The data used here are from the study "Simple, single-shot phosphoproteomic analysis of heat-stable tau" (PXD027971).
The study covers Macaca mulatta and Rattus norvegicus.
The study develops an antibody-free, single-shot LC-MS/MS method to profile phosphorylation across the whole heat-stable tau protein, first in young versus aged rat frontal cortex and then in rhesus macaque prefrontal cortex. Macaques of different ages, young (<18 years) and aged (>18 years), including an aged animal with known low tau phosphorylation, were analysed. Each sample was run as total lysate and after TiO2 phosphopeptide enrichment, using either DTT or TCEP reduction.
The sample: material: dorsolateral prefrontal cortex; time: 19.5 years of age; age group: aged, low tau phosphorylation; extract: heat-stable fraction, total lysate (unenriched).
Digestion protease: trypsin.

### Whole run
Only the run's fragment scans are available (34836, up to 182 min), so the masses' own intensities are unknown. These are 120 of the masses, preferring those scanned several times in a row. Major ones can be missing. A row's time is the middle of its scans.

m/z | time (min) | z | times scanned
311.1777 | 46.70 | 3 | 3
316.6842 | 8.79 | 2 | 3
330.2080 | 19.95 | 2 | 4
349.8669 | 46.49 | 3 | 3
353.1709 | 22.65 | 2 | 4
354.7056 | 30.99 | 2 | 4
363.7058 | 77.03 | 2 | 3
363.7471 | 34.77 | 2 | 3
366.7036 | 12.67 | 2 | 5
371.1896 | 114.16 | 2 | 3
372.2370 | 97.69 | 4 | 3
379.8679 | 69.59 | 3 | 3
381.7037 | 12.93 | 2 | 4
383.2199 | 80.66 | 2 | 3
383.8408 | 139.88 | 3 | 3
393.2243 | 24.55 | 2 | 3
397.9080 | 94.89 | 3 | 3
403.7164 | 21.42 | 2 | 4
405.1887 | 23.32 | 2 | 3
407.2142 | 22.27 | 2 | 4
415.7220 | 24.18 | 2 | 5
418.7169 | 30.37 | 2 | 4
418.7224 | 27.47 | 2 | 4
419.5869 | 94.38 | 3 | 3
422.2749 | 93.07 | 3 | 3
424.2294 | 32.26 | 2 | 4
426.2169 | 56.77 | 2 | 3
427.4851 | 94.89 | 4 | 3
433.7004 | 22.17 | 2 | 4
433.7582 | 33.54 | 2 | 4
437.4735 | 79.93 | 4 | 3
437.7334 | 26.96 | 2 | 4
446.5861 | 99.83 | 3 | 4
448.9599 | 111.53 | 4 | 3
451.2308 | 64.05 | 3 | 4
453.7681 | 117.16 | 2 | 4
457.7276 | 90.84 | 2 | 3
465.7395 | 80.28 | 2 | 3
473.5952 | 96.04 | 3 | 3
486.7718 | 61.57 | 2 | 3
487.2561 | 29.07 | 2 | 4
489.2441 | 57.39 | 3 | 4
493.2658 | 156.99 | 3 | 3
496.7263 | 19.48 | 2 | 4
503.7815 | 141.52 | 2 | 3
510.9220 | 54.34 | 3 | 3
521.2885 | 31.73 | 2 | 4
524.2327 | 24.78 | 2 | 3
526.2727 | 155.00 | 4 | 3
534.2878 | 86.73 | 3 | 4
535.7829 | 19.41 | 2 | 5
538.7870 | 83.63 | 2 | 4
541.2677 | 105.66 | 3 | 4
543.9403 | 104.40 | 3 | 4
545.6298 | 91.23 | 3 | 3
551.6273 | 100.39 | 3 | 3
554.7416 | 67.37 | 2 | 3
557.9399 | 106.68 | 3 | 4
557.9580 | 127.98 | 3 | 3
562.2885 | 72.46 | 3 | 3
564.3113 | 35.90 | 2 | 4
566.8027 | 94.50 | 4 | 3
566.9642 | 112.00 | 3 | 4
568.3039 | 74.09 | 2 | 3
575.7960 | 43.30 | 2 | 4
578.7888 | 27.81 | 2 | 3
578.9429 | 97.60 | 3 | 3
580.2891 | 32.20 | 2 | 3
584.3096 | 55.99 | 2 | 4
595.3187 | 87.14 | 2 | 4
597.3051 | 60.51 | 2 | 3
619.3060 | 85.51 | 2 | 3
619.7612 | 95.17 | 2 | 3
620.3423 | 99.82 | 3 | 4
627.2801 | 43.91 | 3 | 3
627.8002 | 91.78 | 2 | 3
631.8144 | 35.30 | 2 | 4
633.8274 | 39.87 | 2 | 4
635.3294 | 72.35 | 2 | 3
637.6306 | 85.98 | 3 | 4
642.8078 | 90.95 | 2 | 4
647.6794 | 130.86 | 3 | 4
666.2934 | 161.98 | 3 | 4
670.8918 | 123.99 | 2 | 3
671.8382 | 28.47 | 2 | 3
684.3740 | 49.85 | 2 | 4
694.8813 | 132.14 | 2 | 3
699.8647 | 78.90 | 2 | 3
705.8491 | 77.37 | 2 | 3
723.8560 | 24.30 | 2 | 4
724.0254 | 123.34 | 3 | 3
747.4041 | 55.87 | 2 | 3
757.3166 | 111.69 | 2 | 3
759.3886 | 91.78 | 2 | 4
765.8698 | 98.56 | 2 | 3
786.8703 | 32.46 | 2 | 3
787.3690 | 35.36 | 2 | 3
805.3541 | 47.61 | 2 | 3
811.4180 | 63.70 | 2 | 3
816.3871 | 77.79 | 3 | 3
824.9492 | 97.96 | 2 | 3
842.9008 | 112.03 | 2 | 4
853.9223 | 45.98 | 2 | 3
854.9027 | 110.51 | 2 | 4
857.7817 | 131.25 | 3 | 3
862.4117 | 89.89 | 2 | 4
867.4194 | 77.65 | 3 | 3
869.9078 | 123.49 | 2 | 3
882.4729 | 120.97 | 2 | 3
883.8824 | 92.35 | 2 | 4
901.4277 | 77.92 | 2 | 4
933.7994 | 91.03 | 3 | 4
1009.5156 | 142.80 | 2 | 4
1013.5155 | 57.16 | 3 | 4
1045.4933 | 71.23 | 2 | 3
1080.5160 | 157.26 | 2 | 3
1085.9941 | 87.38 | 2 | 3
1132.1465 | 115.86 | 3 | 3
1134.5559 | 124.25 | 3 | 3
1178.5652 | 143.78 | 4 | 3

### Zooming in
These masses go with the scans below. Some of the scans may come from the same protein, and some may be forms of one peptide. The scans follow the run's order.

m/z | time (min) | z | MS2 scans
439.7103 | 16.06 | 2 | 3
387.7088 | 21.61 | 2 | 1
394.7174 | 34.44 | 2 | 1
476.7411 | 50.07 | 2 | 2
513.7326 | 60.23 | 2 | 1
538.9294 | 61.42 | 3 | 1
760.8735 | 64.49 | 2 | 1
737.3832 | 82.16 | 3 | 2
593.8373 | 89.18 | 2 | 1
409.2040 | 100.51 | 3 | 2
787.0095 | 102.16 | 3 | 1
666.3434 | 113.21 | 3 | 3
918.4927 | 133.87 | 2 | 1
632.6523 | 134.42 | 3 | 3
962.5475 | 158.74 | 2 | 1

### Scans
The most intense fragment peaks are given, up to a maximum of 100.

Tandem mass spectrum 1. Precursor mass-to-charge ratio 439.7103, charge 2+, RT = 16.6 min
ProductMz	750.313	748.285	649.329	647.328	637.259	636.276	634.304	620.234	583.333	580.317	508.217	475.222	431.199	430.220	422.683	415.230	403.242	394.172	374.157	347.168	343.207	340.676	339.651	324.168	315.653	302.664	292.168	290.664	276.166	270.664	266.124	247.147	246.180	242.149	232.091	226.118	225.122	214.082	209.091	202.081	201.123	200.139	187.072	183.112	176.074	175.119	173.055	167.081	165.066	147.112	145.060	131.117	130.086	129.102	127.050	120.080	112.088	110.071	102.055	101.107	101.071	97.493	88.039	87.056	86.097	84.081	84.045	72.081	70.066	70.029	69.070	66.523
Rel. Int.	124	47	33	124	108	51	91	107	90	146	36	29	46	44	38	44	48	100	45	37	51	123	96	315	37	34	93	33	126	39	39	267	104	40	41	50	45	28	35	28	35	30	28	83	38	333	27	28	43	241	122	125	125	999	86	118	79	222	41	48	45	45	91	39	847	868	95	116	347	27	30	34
Likeliest peptide: KNQCETR (good)
Source protein: Prostaglandin-H2 D-isomerase (PTGDS, F7EEW0)
Peak annotations: immonium E-H2O = 84.05; immonium K-NH3 = 84.08; immonium N = 87.06; immonium Q = 101.07; a1 = 101.11; immonium E = 102.06; immonium R-NH3 = 112.09; y1 = 175.12; b2-NH3 = 226.12; y2 = 276.17; a3 = 343.21; prec-NH3 2+ = 431.20; y4 = 508.22; y5 = 636.28; y6 = 750.31

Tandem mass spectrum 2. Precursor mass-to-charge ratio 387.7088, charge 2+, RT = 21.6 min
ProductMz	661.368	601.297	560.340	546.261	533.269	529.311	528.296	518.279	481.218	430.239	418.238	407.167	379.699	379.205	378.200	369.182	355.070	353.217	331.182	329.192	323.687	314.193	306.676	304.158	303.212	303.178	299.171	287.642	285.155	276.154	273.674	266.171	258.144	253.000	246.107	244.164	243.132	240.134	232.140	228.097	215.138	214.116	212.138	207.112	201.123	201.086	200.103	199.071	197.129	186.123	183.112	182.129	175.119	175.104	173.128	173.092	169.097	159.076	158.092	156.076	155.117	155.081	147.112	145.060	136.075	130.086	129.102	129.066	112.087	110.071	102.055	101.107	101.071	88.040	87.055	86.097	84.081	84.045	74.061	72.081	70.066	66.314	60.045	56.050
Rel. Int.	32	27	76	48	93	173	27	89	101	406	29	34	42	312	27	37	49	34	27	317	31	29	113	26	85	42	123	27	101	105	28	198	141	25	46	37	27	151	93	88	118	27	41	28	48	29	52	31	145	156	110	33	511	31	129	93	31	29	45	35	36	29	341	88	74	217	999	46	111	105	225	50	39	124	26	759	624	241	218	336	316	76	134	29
Likeliest peptide: SGTVTPGR (firm)
Source protein: Neuronal growth regulator 1 (EGK_00881, A0A8J8XL07)
Peak annotations: a1 = 60.05; immonium P = 70.07; immonium V = 72.08; immonium T = 74.06; immonium R-NH3 = 112.09; b2 = 145.06; y1-NH3 = 158.09; y1 = 175.12; y4-NH3 2+ = 207.11; b3-H2O = 228.10; y2 = 232.14; GTV-H2O internal = 240.13; b3 = 246.11; GTV internal = 258.14; y6-H2O 2+ = 306.68; y3 = 329.19; y4 = 430.24; y5 = 529.31

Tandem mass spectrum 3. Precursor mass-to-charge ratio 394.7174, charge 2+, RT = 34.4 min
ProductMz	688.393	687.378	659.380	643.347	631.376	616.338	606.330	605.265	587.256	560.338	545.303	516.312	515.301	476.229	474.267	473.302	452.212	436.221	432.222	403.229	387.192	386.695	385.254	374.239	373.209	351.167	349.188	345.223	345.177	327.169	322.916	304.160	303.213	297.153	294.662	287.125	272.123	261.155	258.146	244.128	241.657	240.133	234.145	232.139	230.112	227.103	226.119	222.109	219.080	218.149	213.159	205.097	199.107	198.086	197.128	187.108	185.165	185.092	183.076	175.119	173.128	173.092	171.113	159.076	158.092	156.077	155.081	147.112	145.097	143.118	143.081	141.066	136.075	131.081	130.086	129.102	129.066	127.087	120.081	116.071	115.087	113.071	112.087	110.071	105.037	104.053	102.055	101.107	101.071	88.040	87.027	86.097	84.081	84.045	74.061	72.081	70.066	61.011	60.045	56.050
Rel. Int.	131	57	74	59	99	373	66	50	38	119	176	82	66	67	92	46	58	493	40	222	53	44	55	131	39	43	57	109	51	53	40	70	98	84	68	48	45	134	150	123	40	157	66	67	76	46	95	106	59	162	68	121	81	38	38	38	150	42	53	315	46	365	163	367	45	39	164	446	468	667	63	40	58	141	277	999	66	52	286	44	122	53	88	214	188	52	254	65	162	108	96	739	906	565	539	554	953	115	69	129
Likeliest peptide: TAAAELGR (firm)
Source protein: Ankyrin repeat domain 24 (EBI3, A0A5F8AAM2)
Peak annotations: a1 = 74.06; immonium E-H2O = 84.05; immonium L/I = 86.10; immonium E = 102.06; immonium R-NH3 = 112.09; a2 = 145.10; b2-H2O = 155.08; y1-NH3 = 158.09; b2 = 173.09; y1 = 175.12; b3-H2O = 226.12; y2 = 232.14; b3 = 244.13; AAE internal = 272.12; b4-H2O = 297.15; y3 = 345.22; y4 = 474.27; y5 = 545.30; y6 = 616.34; y7 = 687.38

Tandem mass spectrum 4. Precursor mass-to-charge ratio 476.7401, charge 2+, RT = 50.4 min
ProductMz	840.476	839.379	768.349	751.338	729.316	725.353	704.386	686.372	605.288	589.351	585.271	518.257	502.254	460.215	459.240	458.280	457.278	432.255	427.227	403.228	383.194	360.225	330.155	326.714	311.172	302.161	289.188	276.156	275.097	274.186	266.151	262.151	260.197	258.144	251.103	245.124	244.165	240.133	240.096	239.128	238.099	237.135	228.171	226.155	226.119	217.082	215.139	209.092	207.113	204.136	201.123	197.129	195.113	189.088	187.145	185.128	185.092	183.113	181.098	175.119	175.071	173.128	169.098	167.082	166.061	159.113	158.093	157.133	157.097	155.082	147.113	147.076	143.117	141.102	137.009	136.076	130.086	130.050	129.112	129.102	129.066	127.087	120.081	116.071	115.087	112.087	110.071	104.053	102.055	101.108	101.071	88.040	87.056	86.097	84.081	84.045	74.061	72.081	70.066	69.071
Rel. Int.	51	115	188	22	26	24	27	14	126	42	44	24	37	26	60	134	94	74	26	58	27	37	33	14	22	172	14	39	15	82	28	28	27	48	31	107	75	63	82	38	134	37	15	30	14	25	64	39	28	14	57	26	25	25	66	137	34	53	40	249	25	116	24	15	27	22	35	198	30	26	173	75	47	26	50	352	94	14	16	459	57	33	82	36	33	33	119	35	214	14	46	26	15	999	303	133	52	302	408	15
Likeliest peptide: IAYSDEVR (firm)
Source protein: Vesicle transport through interaction with t-SNAREs homolog 1A (Vti1a, Q9JI51, Rattus norvegicus)
Peak annotations: immonium V = 72.08; immonium E-H2O = 84.05; immonium L/I = 86.10; immonium D = 88.04; immonium E = 102.06; immonium R-NH3 = 112.09; immonium R = 129.11; immonium Y = 136.08; a2 = 157.13; y1-NH3 = 158.09; y1 = 175.12; b2 = 185.13; y2 = 274.19; y3 = 403.23; y4 = 518.26; y5 = 605.29; y6 = 768.35; y7 = 839.38

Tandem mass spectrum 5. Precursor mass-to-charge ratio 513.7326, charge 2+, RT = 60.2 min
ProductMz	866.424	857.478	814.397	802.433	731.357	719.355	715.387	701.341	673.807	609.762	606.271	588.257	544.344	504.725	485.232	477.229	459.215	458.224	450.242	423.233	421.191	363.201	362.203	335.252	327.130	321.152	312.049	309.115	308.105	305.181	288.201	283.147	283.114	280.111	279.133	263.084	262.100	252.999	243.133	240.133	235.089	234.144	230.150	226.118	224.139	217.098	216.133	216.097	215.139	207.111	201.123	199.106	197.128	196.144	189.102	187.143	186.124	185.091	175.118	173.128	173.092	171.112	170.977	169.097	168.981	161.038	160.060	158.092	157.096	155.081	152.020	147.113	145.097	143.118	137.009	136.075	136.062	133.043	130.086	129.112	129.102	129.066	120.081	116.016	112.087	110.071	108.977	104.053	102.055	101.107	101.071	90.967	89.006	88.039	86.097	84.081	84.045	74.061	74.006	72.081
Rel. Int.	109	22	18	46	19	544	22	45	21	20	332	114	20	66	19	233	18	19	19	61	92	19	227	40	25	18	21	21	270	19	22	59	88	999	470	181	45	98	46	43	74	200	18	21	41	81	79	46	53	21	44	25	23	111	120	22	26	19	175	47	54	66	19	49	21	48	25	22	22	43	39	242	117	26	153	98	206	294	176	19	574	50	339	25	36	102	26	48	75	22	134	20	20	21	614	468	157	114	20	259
Likeliest peptide: C[+57.0215]FLEDGASK (firm)
Source protein: Neuronal growth regulator 1 (EGK_00881, A0A8J8XL07)
Peak annotations: immonium E-H2O = 84.05; immonium K-NH3 = 84.08; immonium L/I = 86.10; immonium D = 88.04; GA-CO internal = 101.07; immonium K = 101.11; immonium E = 102.06; immonium F = 120.08; GA internal = 129.07; y1-H2O = 129.10; y1-NH3 = 130.09; a1 = 133.04; y1 = 147.11; y4-NH3 2+ = 173.09; LE-CO internal = 215.14; GAS internal = 216.10; y2-H2O = 216.13; y2 = 234.14; LE internal = 243.13; a2 = 280.11; y3 = 305.18; b2 = 308.11; y4 = 362.20; b3 = 421.19; y5-H2O = 459.22; y5 = 477.23; prec-H2O 2+ = 504.73; y6-H2O = 588.26; y6 = 606.27; y7-H2O = 701.34; y7 = 719.36; y8 = 866.42

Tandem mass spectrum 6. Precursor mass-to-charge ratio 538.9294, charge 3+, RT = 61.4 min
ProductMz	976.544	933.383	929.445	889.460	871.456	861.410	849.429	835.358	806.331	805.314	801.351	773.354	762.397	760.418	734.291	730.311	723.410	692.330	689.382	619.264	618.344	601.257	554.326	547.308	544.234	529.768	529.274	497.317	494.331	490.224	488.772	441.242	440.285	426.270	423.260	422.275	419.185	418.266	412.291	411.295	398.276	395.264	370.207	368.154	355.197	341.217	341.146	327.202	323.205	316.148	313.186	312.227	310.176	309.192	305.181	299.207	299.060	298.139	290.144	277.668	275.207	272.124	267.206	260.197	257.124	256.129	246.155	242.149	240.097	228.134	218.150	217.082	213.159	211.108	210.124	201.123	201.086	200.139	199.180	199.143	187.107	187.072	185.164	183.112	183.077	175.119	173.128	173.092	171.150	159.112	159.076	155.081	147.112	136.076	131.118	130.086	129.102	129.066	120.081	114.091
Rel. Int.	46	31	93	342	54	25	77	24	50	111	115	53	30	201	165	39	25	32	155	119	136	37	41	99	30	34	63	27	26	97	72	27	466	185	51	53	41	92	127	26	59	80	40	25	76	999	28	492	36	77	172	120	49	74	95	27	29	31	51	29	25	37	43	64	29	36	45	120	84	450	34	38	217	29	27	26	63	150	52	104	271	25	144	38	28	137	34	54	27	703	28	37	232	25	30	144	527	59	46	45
Likeliest peptide: IQALQQQADEAEDR (good)
Source protein: Tropomyosin alpha-4 chain (A0A5F8APT4)
Peak annotations: y1 = 175.12; b2 = 242.15; y2 = 290.14; b3 = 313.19; a4 = 398.28; y3 = 419.19; b4 = 426.27; y4 = 490.22; b5 = 554.33; y5-H2O = 601.26; y5 = 619.26; y6 = 734.29; y8 = 933.38
Looks chimeric with: SVEAAAELSAK (2+), giving y1 = 147.11; b2 = 187.11; y2 = 218.15; y3 = 305.18; b3 = 316.15; y4 = 418.27; y5 = 547.31; y6 = 618.34; y7 = 689.38; y8 = 760.42; y9 = 889.46

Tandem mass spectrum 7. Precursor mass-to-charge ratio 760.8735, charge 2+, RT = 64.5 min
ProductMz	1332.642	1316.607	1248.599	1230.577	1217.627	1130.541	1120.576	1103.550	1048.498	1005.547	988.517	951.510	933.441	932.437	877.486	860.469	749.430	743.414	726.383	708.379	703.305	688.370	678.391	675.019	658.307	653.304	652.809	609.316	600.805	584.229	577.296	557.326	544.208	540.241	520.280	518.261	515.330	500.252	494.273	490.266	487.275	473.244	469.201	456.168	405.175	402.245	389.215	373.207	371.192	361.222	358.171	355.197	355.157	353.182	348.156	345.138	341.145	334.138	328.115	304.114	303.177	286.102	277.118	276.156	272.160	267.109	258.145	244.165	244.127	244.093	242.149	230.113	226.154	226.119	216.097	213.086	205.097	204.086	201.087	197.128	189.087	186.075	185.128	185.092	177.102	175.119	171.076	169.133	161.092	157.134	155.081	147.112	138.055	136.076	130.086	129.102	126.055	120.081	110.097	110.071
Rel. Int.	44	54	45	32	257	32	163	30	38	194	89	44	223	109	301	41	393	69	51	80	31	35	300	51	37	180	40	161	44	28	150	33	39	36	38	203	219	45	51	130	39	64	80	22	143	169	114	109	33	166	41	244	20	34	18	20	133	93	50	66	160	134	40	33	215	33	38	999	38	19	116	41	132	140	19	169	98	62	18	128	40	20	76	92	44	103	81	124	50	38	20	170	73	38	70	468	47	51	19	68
Likeliest peptide: TSDPDQQAYLVQR (firm)
Source protein: Optineurin (OPTN, Q861Q8)
Peak annotations: immonium Y = 136.08; a2 = 161.09; b2-H2O = 171.08; y1 = 175.12; b2 = 189.09; b3-H2O = 286.10; y2 = 303.18; b3 = 304.11; DPD internal = 328.12; PDQ internal = 341.15; y3 = 402.25; PDQQ internal = 469.20; y4 = 515.33; PDQQA internal = 540.24; y10-NH3 2+ = 600.81; y10 2+ = 609.32; y5 = 678.39; PDQQAY internal = 703.31; y6 = 749.43; y7-NH3 = 860.47; y7 = 877.49; y8-NH3 = 988.52; y8 = 1005.55; y9-NH3 = 1103.55; y9 = 1120.58; y10 = 1217.63; y11 = 1332.64

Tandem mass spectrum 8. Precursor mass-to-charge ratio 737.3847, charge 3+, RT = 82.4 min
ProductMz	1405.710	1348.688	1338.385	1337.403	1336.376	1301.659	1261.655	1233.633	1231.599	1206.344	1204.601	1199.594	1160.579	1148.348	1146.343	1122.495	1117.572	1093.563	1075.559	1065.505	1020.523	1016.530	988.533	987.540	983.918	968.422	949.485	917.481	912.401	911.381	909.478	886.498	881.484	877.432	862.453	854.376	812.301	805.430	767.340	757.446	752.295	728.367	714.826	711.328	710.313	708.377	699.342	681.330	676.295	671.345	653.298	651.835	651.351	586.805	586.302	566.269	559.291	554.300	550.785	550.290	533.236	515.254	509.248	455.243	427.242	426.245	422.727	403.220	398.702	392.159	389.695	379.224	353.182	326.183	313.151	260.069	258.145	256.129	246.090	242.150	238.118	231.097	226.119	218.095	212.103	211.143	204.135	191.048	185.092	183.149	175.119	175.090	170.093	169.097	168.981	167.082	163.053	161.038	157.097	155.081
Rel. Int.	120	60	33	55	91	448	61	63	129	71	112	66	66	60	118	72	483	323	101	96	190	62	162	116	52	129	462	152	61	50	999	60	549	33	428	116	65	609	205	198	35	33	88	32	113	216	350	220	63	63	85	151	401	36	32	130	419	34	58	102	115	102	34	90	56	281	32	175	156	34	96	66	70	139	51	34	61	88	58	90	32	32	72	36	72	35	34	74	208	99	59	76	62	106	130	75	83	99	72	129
Likeliest peptide: SRSPSPSPLPSPASGPGPGAPGPR (firm)
Source protein: SH3 and multiple ankyrin repeat domains protein 3 (SHANK3, F7G443)
Peak annotations: GP internal = 155.08; SP-CO internal = 157.10; SP-H2O internal = 167.08; PA internal = 169.10; y1 = 175.12; PL-CO internal = 183.15; SP internal = 185.09; PL internal = 211.14; GPG internal = 212.10; PGA internal = 226.12; SPA-H2O internal = 238.12; SPA internal = 256.13; PASG internal = 313.15; y7 2+ = 326.18; PSPA internal = 353.18; b8-H2O 2+ = 389.70; b8 2+ = 398.70; y9 2+ = 403.22; y4 = 426.25; b9 2+ = 455.24; b5 = 515.25; y13-H2O 2+ = 550.29; y6 = 554.30; y13 2+ = 559.29; b12-H2O 2+ = 586.81; y7 = 651.35; a7 = 671.35; b7-H2O = 681.33; b7 = 699.34; y8 = 708.38; y9 = 805.43; y10 = 862.45; a9 = 881.48; b9 = 909.48; y11 = 949.49; y12 = 1020.52; b11-H2O = 1075.56; b11 = 1093.56; y13 = 1117.57; y14 = 1204.60; b13 = 1261.66; y15 = 1301.66; b14 = 1348.69; b15 = 1405.71

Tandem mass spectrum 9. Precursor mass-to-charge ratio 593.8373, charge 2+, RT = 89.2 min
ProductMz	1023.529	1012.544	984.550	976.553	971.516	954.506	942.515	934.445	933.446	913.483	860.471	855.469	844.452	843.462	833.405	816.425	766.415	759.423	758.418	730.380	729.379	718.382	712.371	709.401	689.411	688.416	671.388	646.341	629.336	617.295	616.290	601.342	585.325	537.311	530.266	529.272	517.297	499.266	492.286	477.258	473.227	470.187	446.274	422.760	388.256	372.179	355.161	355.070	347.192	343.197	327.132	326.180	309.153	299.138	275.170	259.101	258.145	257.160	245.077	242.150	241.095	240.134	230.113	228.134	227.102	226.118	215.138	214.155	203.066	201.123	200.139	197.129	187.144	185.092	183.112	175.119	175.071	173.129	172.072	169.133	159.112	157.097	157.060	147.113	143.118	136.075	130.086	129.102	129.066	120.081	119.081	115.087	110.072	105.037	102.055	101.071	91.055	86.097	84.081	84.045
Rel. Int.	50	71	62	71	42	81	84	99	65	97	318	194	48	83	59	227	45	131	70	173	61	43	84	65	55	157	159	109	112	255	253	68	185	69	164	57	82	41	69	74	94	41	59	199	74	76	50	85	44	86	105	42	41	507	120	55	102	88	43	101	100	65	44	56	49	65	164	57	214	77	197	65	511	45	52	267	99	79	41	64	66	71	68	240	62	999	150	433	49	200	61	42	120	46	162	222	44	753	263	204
Likeliest peptide: NIDRPVAFVR (firm)
Source protein: SRA stem-loop-interacting RNA-binding protein, mitochondrial (SLIRP, G7MYX2)
Peak annotations: immonium L/I = 86.10; immonium F = 120.08; y1 = 175.12; a2 = 200.14; b2 = 228.13; y2-NH3 = 257.16; y7 2+ = 422.76; y4 = 492.29; b4 = 499.27; prec-NH3 2+ = 585.33; y6-NH3 = 671.39; y6 = 688.42; b7 = 766.42; b8 = 913.48; y8-NH3 = 942.52; b9 = 1012.54
Looks chimeric with: YYTLEEIQK (2+), giving y1 = 147.11; y2 = 275.17; b2 = 327.13; y3 = 388.26; y4 = 517.30; y5 = 646.34; y6 = 759.42; y7 = 860.47; y8 = 1023.53

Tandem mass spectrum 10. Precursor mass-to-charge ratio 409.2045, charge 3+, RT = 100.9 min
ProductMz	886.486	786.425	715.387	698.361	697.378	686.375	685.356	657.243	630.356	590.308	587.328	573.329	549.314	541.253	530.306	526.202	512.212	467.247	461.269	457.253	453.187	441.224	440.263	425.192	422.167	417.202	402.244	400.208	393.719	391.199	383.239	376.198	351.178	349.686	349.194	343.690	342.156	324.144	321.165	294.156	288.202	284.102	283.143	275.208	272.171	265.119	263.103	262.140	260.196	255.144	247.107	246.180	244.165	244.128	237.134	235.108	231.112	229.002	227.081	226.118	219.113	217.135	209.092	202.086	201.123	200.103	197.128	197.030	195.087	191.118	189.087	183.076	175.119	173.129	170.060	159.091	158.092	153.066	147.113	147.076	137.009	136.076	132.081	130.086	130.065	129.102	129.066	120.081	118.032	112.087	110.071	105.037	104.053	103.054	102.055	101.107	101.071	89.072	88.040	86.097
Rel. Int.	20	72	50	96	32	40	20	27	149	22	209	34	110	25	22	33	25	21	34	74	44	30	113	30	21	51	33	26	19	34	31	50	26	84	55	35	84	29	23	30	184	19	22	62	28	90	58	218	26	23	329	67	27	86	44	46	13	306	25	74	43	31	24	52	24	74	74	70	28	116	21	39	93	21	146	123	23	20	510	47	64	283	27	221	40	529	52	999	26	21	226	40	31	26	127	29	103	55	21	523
Likeliest peptide: EYFAQFGHVK (firm)
Source protein: SRA stem-loop-interacting RNA-binding protein, mitochondrial (SLIRP, G7MYX2)
Peak annotations: immonium Q = 101.07; immonium K = 101.11; a1 = 102.06; immonium H = 110.07; immonium F = 120.08; y1-H2O = 129.10; y1-NH3 = 130.09; immonium Y = 136.08; y1 = 147.11; y2 = 246.18; a2 = 265.12; GHV internal = 294.16; FGH internal = 342.16; y6-NH3 2+ = 349.69; y3 = 383.24; y7 2+ = 393.72; b3-H2O = 422.17; y4 = 440.26; FGHV internal = 441.22; y8 2+ = 467.25; y5 = 587.33; y6-NH3 = 698.36; y6 = 715.39; y7 = 786.43

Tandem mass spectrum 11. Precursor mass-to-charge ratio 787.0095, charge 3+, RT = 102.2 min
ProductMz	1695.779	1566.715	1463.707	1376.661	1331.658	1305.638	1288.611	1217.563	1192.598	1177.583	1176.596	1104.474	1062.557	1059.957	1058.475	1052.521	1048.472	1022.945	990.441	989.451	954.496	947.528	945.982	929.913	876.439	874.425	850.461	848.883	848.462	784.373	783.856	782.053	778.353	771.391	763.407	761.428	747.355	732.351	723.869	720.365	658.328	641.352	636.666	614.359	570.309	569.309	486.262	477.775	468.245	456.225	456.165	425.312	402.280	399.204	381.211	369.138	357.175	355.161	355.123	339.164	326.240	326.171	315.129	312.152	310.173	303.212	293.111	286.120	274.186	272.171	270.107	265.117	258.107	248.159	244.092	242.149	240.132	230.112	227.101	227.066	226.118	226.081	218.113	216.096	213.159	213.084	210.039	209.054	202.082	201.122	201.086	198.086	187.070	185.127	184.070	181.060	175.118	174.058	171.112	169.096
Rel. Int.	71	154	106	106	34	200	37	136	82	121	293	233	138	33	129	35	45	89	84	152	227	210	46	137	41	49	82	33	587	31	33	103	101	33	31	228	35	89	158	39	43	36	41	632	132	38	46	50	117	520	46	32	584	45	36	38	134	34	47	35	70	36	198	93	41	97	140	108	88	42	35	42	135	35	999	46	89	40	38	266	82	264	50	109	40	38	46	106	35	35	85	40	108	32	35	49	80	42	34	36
Likeliest peptide: DQAGEYECSAENDVSFPDVRK (firm)
Source protein: Neuronal growth regulator 1 (EGK_00881, A0A8J8XL07)
Peak annotations: GE internal = 187.07; AE internal = 201.09; PD internal = 213.08; a2 = 216.10; b2-H2O = 226.08; b2-NH3 = 227.07; b2 = 244.09; AGE internal = 258.11; EY-CO internal = 265.12; EY internal = 293.11; y2 = 303.21; PDV internal = 312.15; b3 = 315.13; b4-NH3 = 355.12; y3 = 402.28; y5 = 614.36; y13 2+ = 732.35; y6 = 761.43; y14 2+ = 783.86; y7 = 848.46; y16 2+ = 929.91; y8 = 947.53; y18 2+ = 1022.95; y9 = 1062.56; y10 = 1176.60; y11-NH3 = 1288.61; y11 = 1305.64; y13 = 1463.71; y14 = 1566.72

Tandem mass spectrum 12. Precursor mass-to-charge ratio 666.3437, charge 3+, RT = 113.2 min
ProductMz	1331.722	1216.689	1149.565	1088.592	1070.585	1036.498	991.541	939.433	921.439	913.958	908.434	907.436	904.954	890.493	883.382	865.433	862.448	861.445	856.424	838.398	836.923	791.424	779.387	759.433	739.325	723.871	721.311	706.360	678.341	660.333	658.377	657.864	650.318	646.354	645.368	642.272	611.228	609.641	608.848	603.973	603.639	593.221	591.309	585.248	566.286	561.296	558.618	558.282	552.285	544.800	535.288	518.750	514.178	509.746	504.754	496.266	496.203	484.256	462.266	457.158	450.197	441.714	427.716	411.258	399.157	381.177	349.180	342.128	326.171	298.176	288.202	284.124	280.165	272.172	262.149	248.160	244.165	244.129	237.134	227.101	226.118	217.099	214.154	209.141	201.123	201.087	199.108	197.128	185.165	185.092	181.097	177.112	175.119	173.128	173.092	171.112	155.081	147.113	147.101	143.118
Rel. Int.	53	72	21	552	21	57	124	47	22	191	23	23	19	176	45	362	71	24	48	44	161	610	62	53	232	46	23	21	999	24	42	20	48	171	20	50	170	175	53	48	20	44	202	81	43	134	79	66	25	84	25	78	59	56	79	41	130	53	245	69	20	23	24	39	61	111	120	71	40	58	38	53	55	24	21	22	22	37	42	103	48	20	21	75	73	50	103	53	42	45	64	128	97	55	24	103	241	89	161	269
Likeliest peptide: GLPGPEDDKPTVISELSSR (firm)
Source protein: SH3 and multiple ankyrin repeat domains protein 3 (SHANK3, F7G443)
Peak annotations: a2 = 143.12; PG internal = 155.08; b2 = 171.11; TV-CO internal = 173.13; y1 = 175.12; PT-H2O internal = 181.10; PT internal = 199.11; TV internal = 201.12; PE internal = 227.10; DK internal = 244.13; y2 = 262.15; PTV-H2O internal = 280.17; GPE internal = 284.12; PTV internal = 298.18; PED internal = 342.13; y3 = 349.18; PGPE internal = 381.18; PTVI internal = 411.26; PEDD internal = 457.16; y4 = 462.27; PGPED internal = 496.20; y10 2+ = 544.80; PEDDK internal = 585.25; y5 = 591.31; y11 2+ = 608.85; y17 3+ = 609.64; PGPEDD internal = 611.23; y6 = 678.34; y13 2+ = 723.87; y14-H2O 2+ = 779.39; y7 = 791.42; y15 2+ = 836.92; y16-H2O 2+ = 856.42; y16 2+ = 865.43; y8 = 890.49; y17-H2O 2+ = 904.95; y17 2+ = 913.96; y9 = 991.54; y10-H2O = 1070.59; y10 = 1088.59; y11 = 1216.69; y12 = 1331.72

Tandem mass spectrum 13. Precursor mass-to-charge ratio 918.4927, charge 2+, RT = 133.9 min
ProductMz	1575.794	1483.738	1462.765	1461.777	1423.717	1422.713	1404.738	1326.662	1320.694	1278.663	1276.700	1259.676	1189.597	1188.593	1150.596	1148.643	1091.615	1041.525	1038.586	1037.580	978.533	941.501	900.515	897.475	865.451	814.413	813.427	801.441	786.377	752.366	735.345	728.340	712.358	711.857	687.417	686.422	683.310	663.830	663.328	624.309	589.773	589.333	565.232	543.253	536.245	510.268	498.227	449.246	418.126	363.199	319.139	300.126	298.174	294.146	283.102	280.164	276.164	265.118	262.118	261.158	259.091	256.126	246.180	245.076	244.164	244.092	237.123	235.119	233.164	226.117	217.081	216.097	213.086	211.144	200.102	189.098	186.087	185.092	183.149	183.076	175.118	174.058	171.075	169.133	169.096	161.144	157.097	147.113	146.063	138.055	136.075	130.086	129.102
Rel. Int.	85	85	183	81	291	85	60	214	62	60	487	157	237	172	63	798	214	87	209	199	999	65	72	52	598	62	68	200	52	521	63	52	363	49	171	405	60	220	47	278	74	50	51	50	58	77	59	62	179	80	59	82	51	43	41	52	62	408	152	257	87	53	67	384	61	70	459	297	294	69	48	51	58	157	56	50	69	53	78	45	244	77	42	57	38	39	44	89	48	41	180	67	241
Likeliest peptide: LFNGQQGIIIQNFSTR (firm)
Source protein: Neuronal growth regulator 1 (EGK_00881, A0A8J8XL07)
Peak annotations: y1 = 175.12; a2 = 233.16; b2 = 261.16; y2 = 276.16; FNG internal = 319.14; y3 = 363.20; y4 = 510.27; b5-NH3 = 543.25; y5 = 624.31; b7-NH3 = 728.34; y6-NH3 = 735.35; y6 = 752.37; y7 = 865.45; y8 = 978.53; y9 = 1091.62; y10 = 1148.64; y11-NH3 = 1259.68; y11 = 1276.70; y12 = 1404.74; y13 = 1461.78; y14 = 1575.79

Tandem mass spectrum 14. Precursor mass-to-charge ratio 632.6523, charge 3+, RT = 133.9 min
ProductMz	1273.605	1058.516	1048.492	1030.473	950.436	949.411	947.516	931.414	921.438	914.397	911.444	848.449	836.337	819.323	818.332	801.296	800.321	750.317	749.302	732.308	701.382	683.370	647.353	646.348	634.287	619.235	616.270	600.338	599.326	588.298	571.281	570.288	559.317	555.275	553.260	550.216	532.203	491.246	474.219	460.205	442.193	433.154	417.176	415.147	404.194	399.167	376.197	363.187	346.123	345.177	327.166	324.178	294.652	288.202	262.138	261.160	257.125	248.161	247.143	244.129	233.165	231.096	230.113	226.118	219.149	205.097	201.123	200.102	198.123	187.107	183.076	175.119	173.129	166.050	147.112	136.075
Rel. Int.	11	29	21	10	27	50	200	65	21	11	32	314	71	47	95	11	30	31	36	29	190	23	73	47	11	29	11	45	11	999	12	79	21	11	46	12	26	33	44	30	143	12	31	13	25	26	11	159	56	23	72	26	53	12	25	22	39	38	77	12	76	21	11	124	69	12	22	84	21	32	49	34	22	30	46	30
Likeliest peptide: AQGFTEDSIVFLPQTDK (firm)
Source protein: Prostaglandin-H2 D-isomerase (PTGDS, F7EEW0)
Peak annotations: y1 = 147.11; SI-CO internal = 173.13; b2-NH3 = 183.08; PQ-CO internal = 198.12; b2 = 200.10; SI internal = 201.12; GF internal = 205.10; VF-CO internal = 219.15; PQ internal = 226.12; QT internal = 230.11; TE internal = 231.10; FL-CO internal = 233.17; y2-H2O = 244.13; VF internal = 247.14; b3 = 257.13; FL internal = 261.16; y2 = 262.14; y5 2+ = 294.65; PQT internal = 327.17; y3-H2O = 345.18; TED internal = 346.12; y3 = 363.19; a4 = 376.20; b4 = 404.19; TEDS internal = 433.15; PQTD internal = 442.19; y4-NH3 = 474.22; y4 = 491.25; y5-H2O = 570.29; y5 = 588.30; b6-H2O = 616.27; b6 = 634.29; y6-H2O = 683.37; y6 = 701.38; b7 = 749.30; b8-H2O = 818.33; b8 = 836.34; y7 = 848.45; b9-H2O = 931.41; y8 = 947.52; b10-H2O = 1030.47; b10 = 1048.49
Looks chimeric with: KLGDVSPTQIDVSQFGSFKEDTK (4+), giving y2 = 248.16; b6 = 600.34; y8 = 911.44; y9 = 1058.52; y11 = 1273.61

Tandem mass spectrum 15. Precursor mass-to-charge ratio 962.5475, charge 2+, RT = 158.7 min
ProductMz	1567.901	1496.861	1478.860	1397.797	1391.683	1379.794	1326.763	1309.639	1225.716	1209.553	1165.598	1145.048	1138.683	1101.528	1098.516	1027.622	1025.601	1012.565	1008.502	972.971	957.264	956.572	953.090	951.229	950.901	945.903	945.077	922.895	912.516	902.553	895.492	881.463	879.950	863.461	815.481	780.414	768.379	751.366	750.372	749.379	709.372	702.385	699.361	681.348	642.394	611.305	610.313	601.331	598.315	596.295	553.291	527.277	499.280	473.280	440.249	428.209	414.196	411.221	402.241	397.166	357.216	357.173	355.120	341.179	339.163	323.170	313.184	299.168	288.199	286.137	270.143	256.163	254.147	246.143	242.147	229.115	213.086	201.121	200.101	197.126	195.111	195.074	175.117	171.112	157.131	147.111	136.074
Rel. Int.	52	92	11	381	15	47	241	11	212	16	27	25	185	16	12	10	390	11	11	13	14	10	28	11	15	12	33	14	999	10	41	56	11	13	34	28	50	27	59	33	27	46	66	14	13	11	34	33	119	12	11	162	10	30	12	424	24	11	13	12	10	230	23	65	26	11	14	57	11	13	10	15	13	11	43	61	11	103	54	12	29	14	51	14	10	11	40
Likeliest peptide: DIQAVATSLLPLTQANLR (firm)
Source protein: Shiftless antiviral inhibitor of ribosomal frameshifting protein homolog (Shfl, Q5RJN4, Rattus norvegicus)
Peak annotations: AV internal = 171.11; y1 = 175.12; QA internal = 200.10; a2 = 201.12; b2 = 229.12; IQ internal = 242.15; y2 = 288.20; QAV internal = 299.17; IQA internal = 313.18; b3-H2O = 339.16; b3 = 357.17; y3 = 402.24; b4 = 428.21; PLTQ internal = 440.25; y4 = 473.28; a5 = 499.28; b5 = 527.28; b6 = 598.32; y5 = 601.33; b7-H2O = 681.35; b7 = 699.36; y6 = 702.39; b8-H2O = 768.38; b9-H2O = 881.46; y8-NH3 = 895.49; y8 = 912.52; b10 = 1012.57; y9 = 1025.60; y10 = 1138.68; y11 = 1225.72; y12 = 1326.76; y13-H2O = 1379.79; y13 = 1397.80; y14-H2O = 1478.86; y14 = 1496.86; y15 = 1567.90

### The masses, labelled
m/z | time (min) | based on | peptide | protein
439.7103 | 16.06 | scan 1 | KNQCETR | PTGDS
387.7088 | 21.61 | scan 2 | SGTVTPGR | Neuronal growth regulator 1 (A0A8J8XL07)
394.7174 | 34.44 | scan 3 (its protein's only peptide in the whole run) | TAAAELGR | EBI3 (rests on one peptide)
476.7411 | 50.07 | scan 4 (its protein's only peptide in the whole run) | IAYSDEVR | Vti1a (rests on one peptide)
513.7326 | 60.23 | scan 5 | C[+57.0215]FLEDGASK | Neuronal growth regulator 1 (A0A8J8XL07)
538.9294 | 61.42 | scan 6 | IQALQQQADEAEDR | Tropomyosin alpha-4 chain (A0A5F8APT4)
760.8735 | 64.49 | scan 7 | TSDPDQQAYLVQR | OPTN
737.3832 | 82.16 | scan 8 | SRSPSPSPLPSPASGPGPGAPGPR | SHANK3
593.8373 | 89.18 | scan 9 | NIDRPVAFVR | SLIRP
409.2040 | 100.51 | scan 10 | EYFAQFGHVK | SLIRP
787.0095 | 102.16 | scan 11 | DQAGEYECSAENDVSFPDVRK | Neuronal growth regulator 1 (A0A8J8XL07)
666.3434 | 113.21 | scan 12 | GLPGPEDDKPTVISELSSR | SHANK3
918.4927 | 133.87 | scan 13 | LFNGQQGIIIQNFSTR | Neuronal growth regulator 1 (A0A8J8XL07)
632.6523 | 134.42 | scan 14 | AQGFTEDSIVFLPQTDK | PTGDS
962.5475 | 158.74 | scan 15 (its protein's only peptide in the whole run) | DIQAVATSLLPLTQANLR | Shfl (rests on one peptide)

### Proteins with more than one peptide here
- Scans 1 and 14: 2 peptides of Prostaglandin-H2 D-isomerase (PTGDS, F7EEW0). These scans cover residues 86-92 and 169-185 of its 190 residues.
- Scans 2, 5, 11 and 13: 4 peptides of Neuronal growth regulator 1 (EGK_00881, A0A8J8XL07). These scans cover residues 60-68, 196-216, 232-239 and 264-279 of its 354 residues.
- Scans 8 and 12: 2 peptides of SH3 and multiple ankyrin repeat domains protein 3 (SHANK3, F7G443). These scans cover residues 1481-1499 and 1633-1656 of its 1730 residues.
- Scans 9 and 10: 2 peptides of SRA stem-loop-interacting RNA-binding protein, mitochondrial (SLIRP, G7MYX2). These scans cover residues 15-24 and 37-46 of its 109 residues.